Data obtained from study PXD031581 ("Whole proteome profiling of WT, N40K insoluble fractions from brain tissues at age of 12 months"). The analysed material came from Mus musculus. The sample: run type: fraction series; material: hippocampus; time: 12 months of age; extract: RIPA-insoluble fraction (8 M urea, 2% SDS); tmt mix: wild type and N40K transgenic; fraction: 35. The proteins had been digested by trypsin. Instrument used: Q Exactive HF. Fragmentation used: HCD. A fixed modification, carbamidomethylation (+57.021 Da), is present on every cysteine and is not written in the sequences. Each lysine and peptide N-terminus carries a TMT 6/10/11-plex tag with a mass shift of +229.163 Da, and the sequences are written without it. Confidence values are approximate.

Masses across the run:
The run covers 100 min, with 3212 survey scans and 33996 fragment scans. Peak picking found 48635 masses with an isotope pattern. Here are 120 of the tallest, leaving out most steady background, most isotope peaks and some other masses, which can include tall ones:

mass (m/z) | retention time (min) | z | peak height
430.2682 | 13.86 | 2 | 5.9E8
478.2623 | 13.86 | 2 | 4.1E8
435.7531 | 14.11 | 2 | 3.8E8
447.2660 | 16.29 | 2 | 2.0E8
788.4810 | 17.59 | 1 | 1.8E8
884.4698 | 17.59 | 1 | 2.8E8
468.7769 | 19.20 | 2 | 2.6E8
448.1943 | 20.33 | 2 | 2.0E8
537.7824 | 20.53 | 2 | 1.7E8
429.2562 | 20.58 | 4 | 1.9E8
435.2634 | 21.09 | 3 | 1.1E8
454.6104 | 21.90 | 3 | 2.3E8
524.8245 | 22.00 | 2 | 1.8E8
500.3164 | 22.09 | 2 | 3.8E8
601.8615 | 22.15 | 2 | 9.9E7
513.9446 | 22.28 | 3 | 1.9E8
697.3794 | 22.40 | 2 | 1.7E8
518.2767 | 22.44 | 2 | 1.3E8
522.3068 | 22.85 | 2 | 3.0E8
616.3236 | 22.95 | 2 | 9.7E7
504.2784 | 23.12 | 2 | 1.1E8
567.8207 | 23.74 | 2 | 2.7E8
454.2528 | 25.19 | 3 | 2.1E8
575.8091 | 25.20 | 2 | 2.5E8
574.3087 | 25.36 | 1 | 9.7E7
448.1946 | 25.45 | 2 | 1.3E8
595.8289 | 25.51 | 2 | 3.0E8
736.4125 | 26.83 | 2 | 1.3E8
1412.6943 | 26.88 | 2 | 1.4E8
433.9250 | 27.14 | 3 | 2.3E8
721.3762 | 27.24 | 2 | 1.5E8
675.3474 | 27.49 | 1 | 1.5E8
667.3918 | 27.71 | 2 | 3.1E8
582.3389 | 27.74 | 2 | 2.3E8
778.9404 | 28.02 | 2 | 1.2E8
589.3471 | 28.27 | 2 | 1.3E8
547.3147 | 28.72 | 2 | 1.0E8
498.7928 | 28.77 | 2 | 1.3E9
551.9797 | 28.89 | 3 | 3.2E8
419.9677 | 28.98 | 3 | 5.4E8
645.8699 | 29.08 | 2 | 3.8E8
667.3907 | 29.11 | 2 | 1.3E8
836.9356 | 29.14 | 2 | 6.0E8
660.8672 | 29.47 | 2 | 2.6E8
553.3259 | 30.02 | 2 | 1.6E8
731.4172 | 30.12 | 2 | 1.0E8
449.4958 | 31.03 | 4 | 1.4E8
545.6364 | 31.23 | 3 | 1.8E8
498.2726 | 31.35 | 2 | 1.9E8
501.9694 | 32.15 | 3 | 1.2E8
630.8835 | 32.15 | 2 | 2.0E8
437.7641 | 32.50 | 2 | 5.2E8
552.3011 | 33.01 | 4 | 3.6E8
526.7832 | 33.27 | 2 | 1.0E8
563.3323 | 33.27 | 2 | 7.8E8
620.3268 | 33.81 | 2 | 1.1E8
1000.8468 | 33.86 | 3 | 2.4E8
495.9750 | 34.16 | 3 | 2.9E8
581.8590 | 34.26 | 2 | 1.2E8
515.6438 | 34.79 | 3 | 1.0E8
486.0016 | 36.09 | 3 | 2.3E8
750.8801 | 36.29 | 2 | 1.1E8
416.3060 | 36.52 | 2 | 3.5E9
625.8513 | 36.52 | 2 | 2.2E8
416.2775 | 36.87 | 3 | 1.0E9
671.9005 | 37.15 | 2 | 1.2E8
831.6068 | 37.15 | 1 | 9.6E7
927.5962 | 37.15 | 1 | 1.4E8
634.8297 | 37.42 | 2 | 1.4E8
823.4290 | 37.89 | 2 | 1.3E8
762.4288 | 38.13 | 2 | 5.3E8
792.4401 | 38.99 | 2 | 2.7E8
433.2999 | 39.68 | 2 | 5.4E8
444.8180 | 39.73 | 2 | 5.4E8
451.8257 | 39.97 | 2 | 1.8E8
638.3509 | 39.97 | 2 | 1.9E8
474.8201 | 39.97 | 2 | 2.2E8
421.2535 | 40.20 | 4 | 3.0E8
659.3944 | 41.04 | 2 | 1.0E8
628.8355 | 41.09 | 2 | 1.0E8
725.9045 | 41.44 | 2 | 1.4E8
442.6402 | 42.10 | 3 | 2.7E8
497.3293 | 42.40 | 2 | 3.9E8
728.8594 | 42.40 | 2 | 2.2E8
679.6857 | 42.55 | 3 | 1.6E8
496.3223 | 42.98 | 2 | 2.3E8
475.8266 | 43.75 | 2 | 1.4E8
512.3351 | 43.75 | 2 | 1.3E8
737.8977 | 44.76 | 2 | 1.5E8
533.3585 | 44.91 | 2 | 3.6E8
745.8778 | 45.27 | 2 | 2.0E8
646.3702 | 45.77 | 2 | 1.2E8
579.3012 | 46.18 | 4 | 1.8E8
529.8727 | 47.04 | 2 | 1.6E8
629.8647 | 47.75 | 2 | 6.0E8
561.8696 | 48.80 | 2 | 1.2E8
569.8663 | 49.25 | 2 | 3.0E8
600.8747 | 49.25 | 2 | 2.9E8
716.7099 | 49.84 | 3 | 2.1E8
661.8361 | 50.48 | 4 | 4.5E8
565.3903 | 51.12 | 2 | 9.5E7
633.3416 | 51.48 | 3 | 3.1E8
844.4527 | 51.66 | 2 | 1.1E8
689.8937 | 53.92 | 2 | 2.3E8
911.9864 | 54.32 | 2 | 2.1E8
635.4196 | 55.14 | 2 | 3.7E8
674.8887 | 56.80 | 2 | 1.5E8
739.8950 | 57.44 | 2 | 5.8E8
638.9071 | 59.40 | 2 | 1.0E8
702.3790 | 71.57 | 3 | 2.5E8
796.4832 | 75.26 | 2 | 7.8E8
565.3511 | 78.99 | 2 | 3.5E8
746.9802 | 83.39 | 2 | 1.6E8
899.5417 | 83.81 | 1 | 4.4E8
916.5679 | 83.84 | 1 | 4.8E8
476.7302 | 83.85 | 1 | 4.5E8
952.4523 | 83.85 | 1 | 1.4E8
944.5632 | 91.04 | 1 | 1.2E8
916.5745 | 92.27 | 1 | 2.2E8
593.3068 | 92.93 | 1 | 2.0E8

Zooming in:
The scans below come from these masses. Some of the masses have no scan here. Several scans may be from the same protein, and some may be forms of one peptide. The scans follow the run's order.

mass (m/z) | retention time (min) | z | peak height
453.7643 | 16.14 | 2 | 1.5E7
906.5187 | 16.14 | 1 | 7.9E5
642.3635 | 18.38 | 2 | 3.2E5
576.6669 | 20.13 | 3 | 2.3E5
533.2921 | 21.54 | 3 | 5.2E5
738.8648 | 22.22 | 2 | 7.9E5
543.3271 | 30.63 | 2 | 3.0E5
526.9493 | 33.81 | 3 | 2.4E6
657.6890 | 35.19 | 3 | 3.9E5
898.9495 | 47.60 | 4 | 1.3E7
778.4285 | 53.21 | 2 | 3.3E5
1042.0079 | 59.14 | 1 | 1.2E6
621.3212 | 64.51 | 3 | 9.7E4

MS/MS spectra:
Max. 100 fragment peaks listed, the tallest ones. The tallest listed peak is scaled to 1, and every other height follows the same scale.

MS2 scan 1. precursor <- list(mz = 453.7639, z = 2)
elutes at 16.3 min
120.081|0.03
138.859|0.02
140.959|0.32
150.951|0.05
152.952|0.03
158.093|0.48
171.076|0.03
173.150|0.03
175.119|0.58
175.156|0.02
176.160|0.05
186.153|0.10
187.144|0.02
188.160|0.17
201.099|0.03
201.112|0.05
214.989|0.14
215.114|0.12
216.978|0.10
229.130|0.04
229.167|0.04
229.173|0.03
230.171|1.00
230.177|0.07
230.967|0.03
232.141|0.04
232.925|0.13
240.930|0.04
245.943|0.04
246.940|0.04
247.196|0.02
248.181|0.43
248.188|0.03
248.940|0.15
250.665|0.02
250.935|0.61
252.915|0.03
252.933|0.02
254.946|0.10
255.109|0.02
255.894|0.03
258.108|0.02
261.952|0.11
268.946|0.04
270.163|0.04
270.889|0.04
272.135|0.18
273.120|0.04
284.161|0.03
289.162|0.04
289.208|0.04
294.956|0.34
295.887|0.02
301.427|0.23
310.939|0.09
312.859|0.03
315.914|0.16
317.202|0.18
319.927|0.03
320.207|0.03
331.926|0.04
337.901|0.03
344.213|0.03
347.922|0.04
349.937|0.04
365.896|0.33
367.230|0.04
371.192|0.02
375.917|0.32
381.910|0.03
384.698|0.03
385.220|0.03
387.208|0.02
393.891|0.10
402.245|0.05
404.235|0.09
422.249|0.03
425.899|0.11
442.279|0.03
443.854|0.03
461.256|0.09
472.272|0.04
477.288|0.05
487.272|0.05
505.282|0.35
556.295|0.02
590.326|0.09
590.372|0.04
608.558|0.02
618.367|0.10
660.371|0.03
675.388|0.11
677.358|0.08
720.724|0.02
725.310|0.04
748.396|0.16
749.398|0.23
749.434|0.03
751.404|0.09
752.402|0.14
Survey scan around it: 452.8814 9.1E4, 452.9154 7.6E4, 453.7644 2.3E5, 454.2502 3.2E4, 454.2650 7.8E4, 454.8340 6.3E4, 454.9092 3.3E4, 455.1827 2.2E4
Leading candidate: SSTLGGR (prob. 99%)
From: Prickle-like protein 2 (Prickle2, Q80Y24)
Identified fragments:
y1-NH3 158.09
y1 175.12
y2-NH3 215.11
cleaved tag 230.17
y2 232.14
y3-NH3 272.14
y3 289.16
a1 289.21
b1 317.20
y4-NH3 385.22
y4 402.25
b2 404.24
a3 477.29
b3-H2O 487.27
b3 505.28
y6 590.33
a4 590.37
b4 618.37
b5 675.39

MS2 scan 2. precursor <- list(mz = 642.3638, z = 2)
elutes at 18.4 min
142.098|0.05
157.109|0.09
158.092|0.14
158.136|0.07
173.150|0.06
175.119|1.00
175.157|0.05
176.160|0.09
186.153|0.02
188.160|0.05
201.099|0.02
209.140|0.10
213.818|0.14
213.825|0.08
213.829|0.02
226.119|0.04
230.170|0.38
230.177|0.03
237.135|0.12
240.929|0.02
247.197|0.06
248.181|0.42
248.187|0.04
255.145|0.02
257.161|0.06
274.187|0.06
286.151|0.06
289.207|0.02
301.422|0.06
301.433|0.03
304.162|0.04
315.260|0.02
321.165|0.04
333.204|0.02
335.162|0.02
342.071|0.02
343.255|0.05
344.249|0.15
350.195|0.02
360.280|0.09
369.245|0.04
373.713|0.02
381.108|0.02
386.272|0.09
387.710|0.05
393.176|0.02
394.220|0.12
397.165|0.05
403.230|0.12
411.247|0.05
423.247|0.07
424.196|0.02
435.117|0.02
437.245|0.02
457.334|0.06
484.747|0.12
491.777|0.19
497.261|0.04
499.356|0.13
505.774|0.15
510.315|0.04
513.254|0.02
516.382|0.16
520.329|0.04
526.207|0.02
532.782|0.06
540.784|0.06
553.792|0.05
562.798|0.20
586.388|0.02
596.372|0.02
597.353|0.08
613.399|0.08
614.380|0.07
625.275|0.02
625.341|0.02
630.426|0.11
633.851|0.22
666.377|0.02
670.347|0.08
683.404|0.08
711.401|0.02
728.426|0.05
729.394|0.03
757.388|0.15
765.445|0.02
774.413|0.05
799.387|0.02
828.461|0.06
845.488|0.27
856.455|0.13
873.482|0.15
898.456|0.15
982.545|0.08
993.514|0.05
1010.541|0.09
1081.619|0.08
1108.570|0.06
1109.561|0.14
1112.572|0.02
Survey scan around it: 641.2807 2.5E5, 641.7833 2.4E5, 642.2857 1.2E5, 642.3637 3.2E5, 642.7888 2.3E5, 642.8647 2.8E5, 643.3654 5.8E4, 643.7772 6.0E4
Leading candidate: RVECVHVR (prob. 99%)
From: ADAMTS-like protein 1 (Adamtsl1, Q8BLI0)
Identified fragments:
y1-H2O 157.11
y1-NH3 158.09
y1 175.12
cleaved tag 230.17
y2-NH3 257.16
y2 274.19
b1 386.27
b4++ 387.71
y3-NH3 394.22
int CVH 397.17
y3 411.25
b5++ 437.25
b6-NH3++ 497.26
b6++ 505.77
y4 510.32
int ECVH 526.21
a3 586.39
b3-H2O 596.37
b3-NH3 597.35
b3 614.38
parent-NH3++ 633.85
y5 670.35
b4-NH3 757.39
b4 774.41
y6 799.39
a5 845.49
b5-NH3 856.46
b5 873.48
y7 898.46
a6 982.55
b6-NH3 993.51
b6 1010.54

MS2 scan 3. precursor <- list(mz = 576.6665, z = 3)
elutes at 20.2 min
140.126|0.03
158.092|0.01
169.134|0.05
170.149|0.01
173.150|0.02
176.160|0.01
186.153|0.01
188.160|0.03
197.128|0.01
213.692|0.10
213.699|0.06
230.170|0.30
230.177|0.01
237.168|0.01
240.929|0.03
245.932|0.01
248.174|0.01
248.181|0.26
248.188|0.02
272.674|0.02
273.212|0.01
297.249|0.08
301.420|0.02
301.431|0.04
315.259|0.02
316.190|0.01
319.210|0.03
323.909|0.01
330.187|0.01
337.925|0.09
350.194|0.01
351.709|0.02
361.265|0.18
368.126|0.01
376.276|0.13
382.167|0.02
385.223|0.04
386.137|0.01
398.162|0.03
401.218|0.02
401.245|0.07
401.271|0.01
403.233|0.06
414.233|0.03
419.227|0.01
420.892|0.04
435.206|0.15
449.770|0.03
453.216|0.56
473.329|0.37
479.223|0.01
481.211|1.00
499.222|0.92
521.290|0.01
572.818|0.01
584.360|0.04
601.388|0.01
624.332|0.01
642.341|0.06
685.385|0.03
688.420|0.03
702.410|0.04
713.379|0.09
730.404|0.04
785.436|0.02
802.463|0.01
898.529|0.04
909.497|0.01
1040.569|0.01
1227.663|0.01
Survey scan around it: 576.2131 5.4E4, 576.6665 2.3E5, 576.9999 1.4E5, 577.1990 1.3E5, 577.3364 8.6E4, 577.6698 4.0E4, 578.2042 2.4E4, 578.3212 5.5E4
Leading candidate: GRESAPVNSQPK (prob. 99%)
From: Breast carcinoma-amplified sequence 1 homolog (Bcas1, Q80YN3)
Identified fragments:
cleaved tag 230.17
y2++ 237.17
b4++ 330.19
y1 376.28
b6++ 414.23
y2 473.33
y3-NH3 584.36
y3 601.39
b4-NH3 642.34
y4 688.42
a5 702.41
b5-NH3 713.38
b5 730.40
y5-NH3 785.44
y5 802.46
b7-NH3 909.50
b8 1040.57

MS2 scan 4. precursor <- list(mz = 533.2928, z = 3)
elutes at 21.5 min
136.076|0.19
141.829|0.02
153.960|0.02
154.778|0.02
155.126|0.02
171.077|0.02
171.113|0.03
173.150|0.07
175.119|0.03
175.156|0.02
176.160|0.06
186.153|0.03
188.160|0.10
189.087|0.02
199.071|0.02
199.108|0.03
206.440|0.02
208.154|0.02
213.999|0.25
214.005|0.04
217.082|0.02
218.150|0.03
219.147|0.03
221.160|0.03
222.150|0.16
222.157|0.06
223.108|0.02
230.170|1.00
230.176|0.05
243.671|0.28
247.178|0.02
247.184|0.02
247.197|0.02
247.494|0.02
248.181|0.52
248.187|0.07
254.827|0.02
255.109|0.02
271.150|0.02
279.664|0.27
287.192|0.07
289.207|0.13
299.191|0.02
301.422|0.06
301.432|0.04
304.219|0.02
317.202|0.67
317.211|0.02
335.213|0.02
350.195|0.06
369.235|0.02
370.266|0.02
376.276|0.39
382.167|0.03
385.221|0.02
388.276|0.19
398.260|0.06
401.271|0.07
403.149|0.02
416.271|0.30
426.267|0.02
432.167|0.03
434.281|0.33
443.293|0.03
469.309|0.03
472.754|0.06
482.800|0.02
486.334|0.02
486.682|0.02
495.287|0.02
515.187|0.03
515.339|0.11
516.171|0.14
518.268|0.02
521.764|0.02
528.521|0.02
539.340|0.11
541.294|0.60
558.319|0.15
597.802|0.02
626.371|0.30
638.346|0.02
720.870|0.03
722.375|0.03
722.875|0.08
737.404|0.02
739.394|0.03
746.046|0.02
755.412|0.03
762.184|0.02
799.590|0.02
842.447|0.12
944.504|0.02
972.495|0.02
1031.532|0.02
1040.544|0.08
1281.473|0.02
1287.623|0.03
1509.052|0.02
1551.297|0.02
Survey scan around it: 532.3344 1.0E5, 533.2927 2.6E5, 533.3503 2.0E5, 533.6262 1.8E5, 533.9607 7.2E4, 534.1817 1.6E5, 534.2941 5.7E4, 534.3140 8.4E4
Leading candidate: GRDPTSESYK (prob. 99%)
From: SUMO-activating enzyme subunit 1 (Sae1, Q9R1T2)
Identified fragments:
imm(Y) 136.08
b2++ 222.15
cleaved tag 230.17
b3-NH3++ 271.15
b3++ 279.66
b1 287.19
y1 376.28
b2-NH3 426.27
b2 443.29
y2 539.34
b3-NH3 541.29
b3 558.32
y3 626.37
b4-NH3 638.35
y4-H2O 737.40
b5-NH3 739.39
y4 755.41
y5 842.45
a7 944.50
b7 972.50
y7 1040.54

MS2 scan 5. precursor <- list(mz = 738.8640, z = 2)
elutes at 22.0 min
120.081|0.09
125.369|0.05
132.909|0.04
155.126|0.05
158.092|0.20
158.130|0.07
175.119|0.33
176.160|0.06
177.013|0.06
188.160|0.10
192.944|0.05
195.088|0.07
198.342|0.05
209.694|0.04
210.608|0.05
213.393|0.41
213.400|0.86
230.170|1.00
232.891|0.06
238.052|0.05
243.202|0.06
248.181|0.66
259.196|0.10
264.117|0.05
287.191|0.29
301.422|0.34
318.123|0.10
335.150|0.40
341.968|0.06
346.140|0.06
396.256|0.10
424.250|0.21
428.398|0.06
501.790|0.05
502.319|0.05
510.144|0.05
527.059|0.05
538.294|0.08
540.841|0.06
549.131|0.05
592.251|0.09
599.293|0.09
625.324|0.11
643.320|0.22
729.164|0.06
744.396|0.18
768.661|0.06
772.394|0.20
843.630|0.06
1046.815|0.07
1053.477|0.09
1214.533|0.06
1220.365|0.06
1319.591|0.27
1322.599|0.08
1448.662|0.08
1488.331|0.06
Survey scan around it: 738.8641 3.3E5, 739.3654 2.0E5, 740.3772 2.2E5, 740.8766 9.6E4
Leading candidate: GHGGSFIQECR (prob. 99%)
From: Prickle-like protein 2 (Prickle2, Q80Y24)
Identified fragments:
imm(F) 120.08
y1-NH3 158.09
y1 175.12
cleaved tag 230.17
a1 259.20
b1 287.19
y2-NH3 318.12
y2 335.15
a2 396.26
b2 424.25
b4 538.29
y4 592.25
b5 625.32
a6 744.40
b6 772.39
y9 1053.48

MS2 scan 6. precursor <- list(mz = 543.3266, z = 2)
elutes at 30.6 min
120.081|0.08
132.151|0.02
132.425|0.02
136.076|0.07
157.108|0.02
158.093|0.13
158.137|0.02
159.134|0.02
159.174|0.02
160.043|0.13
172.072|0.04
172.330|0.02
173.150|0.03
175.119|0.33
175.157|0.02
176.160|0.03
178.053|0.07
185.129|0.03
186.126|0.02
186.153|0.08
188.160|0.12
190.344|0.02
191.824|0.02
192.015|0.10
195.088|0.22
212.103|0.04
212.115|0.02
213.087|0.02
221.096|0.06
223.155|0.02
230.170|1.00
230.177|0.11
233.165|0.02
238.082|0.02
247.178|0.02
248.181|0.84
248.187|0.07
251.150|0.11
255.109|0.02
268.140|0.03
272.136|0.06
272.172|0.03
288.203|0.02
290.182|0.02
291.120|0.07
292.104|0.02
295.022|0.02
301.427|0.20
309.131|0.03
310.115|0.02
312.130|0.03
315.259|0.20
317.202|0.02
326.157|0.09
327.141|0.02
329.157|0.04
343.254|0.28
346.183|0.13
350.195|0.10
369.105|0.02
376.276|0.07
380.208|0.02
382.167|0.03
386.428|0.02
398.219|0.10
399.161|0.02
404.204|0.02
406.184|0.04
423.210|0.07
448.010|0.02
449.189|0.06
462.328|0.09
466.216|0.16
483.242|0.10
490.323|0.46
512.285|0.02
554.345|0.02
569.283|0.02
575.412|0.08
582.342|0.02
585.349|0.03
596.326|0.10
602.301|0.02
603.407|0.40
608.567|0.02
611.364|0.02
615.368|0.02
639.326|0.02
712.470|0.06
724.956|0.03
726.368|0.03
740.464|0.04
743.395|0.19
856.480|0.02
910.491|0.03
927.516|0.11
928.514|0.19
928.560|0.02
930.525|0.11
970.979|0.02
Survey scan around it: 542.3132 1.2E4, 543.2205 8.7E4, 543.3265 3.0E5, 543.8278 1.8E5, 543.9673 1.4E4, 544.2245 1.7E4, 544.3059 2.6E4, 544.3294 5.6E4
Leading candidate: LFLHGNR (prob. 70%) / IFLHGNR (prob. 20%)
I/L variants: identical fragment masses.
From: Reticulon-4 receptor-like 2 (Rtn4rl2, Q7M6Z0) (or a close relative)
Identified fragments for the first candidate:
imm(F) 120.08
y1-H2O 157.11
y1-NH3 158.09
y1 175.12
cleaved tag 230.17
y2-NH3 272.14
int HGN 309.13
a1 315.26
y3-NH3 329.16
b1 343.25
y3 346.18
int FLH 398.22
a2 462.33
y4-NH3 466.22
y4 483.24
b2 490.32
a3 575.41
y5 596.33
b3 603.41
a4 712.47
y6-NH3 726.37
b4 740.46
y6 743.40

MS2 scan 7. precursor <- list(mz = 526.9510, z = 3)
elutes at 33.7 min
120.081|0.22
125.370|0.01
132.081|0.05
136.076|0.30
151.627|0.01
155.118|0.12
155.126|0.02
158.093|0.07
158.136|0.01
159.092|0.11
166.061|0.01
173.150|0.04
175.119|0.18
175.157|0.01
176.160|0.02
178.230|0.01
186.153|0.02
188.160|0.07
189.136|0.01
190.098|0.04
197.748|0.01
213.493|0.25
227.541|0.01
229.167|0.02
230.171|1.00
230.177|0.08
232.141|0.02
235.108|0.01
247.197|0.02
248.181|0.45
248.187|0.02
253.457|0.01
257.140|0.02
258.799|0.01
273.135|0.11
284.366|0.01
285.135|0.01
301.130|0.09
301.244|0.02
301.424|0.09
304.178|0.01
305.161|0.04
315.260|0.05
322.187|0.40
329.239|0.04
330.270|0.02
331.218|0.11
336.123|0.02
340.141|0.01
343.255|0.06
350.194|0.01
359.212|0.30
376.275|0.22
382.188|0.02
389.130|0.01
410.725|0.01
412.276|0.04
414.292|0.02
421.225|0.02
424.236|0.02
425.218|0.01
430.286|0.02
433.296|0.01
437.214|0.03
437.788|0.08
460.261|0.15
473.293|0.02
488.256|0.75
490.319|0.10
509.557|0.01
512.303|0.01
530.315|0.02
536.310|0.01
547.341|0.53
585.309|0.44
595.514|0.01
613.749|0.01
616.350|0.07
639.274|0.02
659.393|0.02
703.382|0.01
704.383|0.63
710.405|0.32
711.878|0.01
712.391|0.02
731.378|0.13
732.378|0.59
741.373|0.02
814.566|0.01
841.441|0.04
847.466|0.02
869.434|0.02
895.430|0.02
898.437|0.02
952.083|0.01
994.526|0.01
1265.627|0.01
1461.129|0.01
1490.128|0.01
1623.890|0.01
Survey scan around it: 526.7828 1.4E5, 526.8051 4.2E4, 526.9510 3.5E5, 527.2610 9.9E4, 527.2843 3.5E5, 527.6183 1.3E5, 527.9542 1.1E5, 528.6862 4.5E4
Leading candidate: EEPFHYGNK (prob. 99%)
From: Prickle-like protein 2 (Prickle2, Q80Y24)
Identified fragments:
imm(F) 120.08
imm(Y) 136.08
cleaved tag 230.17
int FH-CO 257.14
int HY-CO 273.14
int FH 285.14
int HY 301.13
a1 331.22
b1 359.21
y1 376.28
int PFH 382.19
y5++ 424.24
a2 460.26
y2-NH3 473.29
b2 488.26
y2 490.32
y3-NH3 530.32
y3 547.34
b3 585.31
a4 704.38
y4 710.41
b4 732.38
a5 841.44
y5 847.47
b5 869.43
y6 994.53
Apparently also in the isolation window: LASDDFR (2+), giving y1 175.12, y2 322.19, b2 414.29, y3 437.21, b4 616.35, y5 639.27, b5 731.38

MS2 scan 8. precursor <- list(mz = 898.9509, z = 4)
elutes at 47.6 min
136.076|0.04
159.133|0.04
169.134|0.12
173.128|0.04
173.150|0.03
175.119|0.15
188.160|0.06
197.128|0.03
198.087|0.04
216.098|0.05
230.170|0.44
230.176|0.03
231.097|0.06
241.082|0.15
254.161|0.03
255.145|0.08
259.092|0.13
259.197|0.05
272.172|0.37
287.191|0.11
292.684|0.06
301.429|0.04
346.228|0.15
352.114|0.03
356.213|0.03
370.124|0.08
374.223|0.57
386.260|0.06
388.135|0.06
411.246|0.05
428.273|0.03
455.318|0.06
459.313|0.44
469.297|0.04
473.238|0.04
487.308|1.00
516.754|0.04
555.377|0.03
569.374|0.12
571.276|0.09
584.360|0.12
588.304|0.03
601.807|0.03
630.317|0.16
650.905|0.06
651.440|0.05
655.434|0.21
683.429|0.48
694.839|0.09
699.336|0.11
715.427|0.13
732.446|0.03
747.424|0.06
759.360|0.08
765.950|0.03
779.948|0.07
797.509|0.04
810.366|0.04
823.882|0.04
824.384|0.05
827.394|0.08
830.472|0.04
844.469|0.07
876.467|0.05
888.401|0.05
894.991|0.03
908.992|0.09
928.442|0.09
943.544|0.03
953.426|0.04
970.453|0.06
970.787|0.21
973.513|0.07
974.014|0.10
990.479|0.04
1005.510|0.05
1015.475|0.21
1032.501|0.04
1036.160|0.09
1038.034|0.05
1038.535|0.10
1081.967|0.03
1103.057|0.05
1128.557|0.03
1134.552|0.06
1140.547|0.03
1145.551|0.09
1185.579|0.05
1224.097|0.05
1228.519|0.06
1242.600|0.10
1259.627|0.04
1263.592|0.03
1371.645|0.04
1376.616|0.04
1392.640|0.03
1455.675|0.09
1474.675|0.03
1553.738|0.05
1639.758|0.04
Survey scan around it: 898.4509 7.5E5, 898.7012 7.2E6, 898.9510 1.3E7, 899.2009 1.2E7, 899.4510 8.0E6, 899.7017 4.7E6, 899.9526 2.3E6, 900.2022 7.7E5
Leading candidate: GSIPVPKYEEEEEEEEGGISTQQCRPR selected as M+1 (prob. 99%)
From: Prickle-like protein 2 (Prickle2, Q80Y24)
Identified fragments:
imm(Y) 136.08
int PV-CO 169.13
y1 175.12
int PV 197.13
cleaved tag 230.17
int EE-CO 231.10
int EE-H2O 241.08
y2-H2O 254.16
y2-NH3 255.15
int EE 259.09
a1 259.20
y2 272.17
b1 287.19
a2 346.23
b2-H2O 356.21
int EEE-H2O 370.12
b2 374.22
int EEE 388.14
y3-NH3 411.25
y3 428.27
int PK 455.32
a3 459.31
b3-H2O 469.30
y7++ 473.24
b3 487.31
y8++ 516.75
b7++ 569.37
y4-NH3 571.28
b4 584.36
y4 588.30
y10++ 601.81
y11++ 630.32
b8++ 650.91
int PVPK 651.44
a5 655.43
b5 683.43
y12++ 694.84
y5-NH3 699.34
b9++ 715.43
int PKYE 747.42
y13++ 759.36
b10++ 779.95
y14++ 823.88
y14++ isotope 824.38
y6-NH3 827.39
b11++ 844.47
int PKYEE 876.47
y15++ 888.40
b12++ 908.99
y7-NH3 928.44
int PVPKYE 943.54
y22+++ 970.45
y22+++ isotope 970.79
b13++ 973.51
b13++ isotope 974.01
int PKYEEE 1005.51
y8-NH3 1015.48
y8 1032.50
b14++ 1038.03
b14++ isotope 1038.54
y18++ 1081.97
y9-NH3 1128.56
y10-NH3 1185.58
b18++ 1224.10
y11-NH3 1242.60
y11 1259.63
y12-NH3 1371.65

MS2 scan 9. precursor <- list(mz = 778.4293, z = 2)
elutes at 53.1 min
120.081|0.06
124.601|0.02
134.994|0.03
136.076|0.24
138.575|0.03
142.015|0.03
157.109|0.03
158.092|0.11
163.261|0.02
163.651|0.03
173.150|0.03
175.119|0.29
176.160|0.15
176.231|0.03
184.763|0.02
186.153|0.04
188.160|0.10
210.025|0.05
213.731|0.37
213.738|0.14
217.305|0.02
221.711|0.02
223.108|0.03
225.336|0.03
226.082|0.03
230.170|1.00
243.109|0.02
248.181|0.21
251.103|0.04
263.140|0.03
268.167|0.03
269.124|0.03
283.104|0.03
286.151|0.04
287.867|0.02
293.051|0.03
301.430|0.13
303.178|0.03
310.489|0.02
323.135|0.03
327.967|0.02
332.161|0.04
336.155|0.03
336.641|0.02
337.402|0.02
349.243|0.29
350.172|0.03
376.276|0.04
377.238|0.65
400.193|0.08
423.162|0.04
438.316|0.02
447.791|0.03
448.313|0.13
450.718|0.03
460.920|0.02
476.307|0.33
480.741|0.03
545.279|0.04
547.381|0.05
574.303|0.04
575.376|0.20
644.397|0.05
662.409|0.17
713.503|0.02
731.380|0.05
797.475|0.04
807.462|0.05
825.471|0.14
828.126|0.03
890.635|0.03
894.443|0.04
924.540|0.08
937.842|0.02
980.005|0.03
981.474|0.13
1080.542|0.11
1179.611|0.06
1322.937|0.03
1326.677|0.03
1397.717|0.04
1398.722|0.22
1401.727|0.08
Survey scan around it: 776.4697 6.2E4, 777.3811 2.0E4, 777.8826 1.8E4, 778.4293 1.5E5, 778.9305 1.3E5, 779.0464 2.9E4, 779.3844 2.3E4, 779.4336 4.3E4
Leading candidate: FVVSYVSAGNQR (prob. 99%)
From: Tenascin XB (Tnxb, A0A5F8MPH8)
Identified fragments:
imm(F) 120.08
imm(Y) 136.08
y1-H2O 157.11
y1-NH3 158.09
y1 175.12
int SY-CO 223.11
cleaved tag 230.17
int NQ 243.11
int SY 251.10
int YV 263.14
y2-NH3 286.15
y2 303.18
int VSY-H2O 332.16
a1 349.24
int VSY 350.17
b1 377.24
y3-NH3 400.19
a2 448.31
b2 476.31
y5 545.28
a3 547.38
b3 575.38
b4-H2O 644.40
b4 662.41
y7 731.38
a5 797.48
b5-H2O 807.46
b5 825.47
y8 894.44
b6 924.54
y9 981.47
y10 1080.54
y11 1179.61

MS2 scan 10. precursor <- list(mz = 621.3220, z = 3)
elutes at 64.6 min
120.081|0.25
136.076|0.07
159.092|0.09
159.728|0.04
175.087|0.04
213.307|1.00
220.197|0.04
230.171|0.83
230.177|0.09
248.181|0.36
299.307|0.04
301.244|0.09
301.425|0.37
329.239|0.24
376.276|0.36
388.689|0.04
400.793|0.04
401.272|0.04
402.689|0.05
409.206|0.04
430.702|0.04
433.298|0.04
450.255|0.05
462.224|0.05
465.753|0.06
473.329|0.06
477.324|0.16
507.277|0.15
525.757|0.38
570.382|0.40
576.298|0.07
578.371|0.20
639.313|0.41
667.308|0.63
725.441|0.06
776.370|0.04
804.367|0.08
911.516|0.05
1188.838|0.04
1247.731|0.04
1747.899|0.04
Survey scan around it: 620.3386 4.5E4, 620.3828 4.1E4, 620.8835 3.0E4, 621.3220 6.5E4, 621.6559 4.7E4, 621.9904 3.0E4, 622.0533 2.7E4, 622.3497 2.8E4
Leading candidate: YGGCHFWFTTK (prob. 99%)
From: Muscarinic acetylcholine receptor M3 (Chrm3, Q9ERZ3)
Identified fragments:
imm(F) 120.08
imm(Y) 136.08
imm(W) 159.09
cleaved tag 230.17
y1 376.28
b5++ 402.69
b2 450.26
y2 477.32
b3 507.28
y3 578.37
a4 639.31
b4 667.31
y4 725.44
a5 776.37
b5 804.37
y5 911.52

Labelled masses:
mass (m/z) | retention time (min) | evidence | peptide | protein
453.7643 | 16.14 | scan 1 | SSTLGGR | Prickle2
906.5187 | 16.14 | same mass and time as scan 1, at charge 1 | SSTLGGR | Prickle2
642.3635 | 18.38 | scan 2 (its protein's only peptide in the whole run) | RVECVHVR | Adamtsl1 (rests on one peptide)
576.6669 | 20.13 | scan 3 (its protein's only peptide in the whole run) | GRESAPVNSQPK | Bcas1 (rests on one peptide)
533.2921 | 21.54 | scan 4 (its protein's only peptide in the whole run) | GRDPTSESYK | Sae1 (rests on one peptide)
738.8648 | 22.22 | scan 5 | GHGGSFIQECR | Prickle2
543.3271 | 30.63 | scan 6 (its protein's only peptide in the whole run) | LFLHGNR (I or L uncertain) | Rtn4rl2 (or a close relative) (rests on one peptide)
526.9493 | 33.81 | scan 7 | EEPFHYGNK | Prickle2
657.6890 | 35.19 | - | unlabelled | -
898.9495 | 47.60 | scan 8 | GSIPVPKYEEEEEEEEGGISTQQCRPR selected as M+1 | Prickle2
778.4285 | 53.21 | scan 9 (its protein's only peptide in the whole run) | FVVSYVSAGNQR | Tnxb (rests on one peptide)
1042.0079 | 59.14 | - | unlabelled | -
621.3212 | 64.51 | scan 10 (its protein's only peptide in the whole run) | YGGCHFWFTTK | Chrm3 (rests on one peptide)

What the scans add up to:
- Scans 1, 5, 7 and 8: 4 peptides of Prickle-like protein 2 (Prickle2, Q80Y24). These scans cover residues 398-406, 459-469, 496-522 and 822-828 of its 845 residues.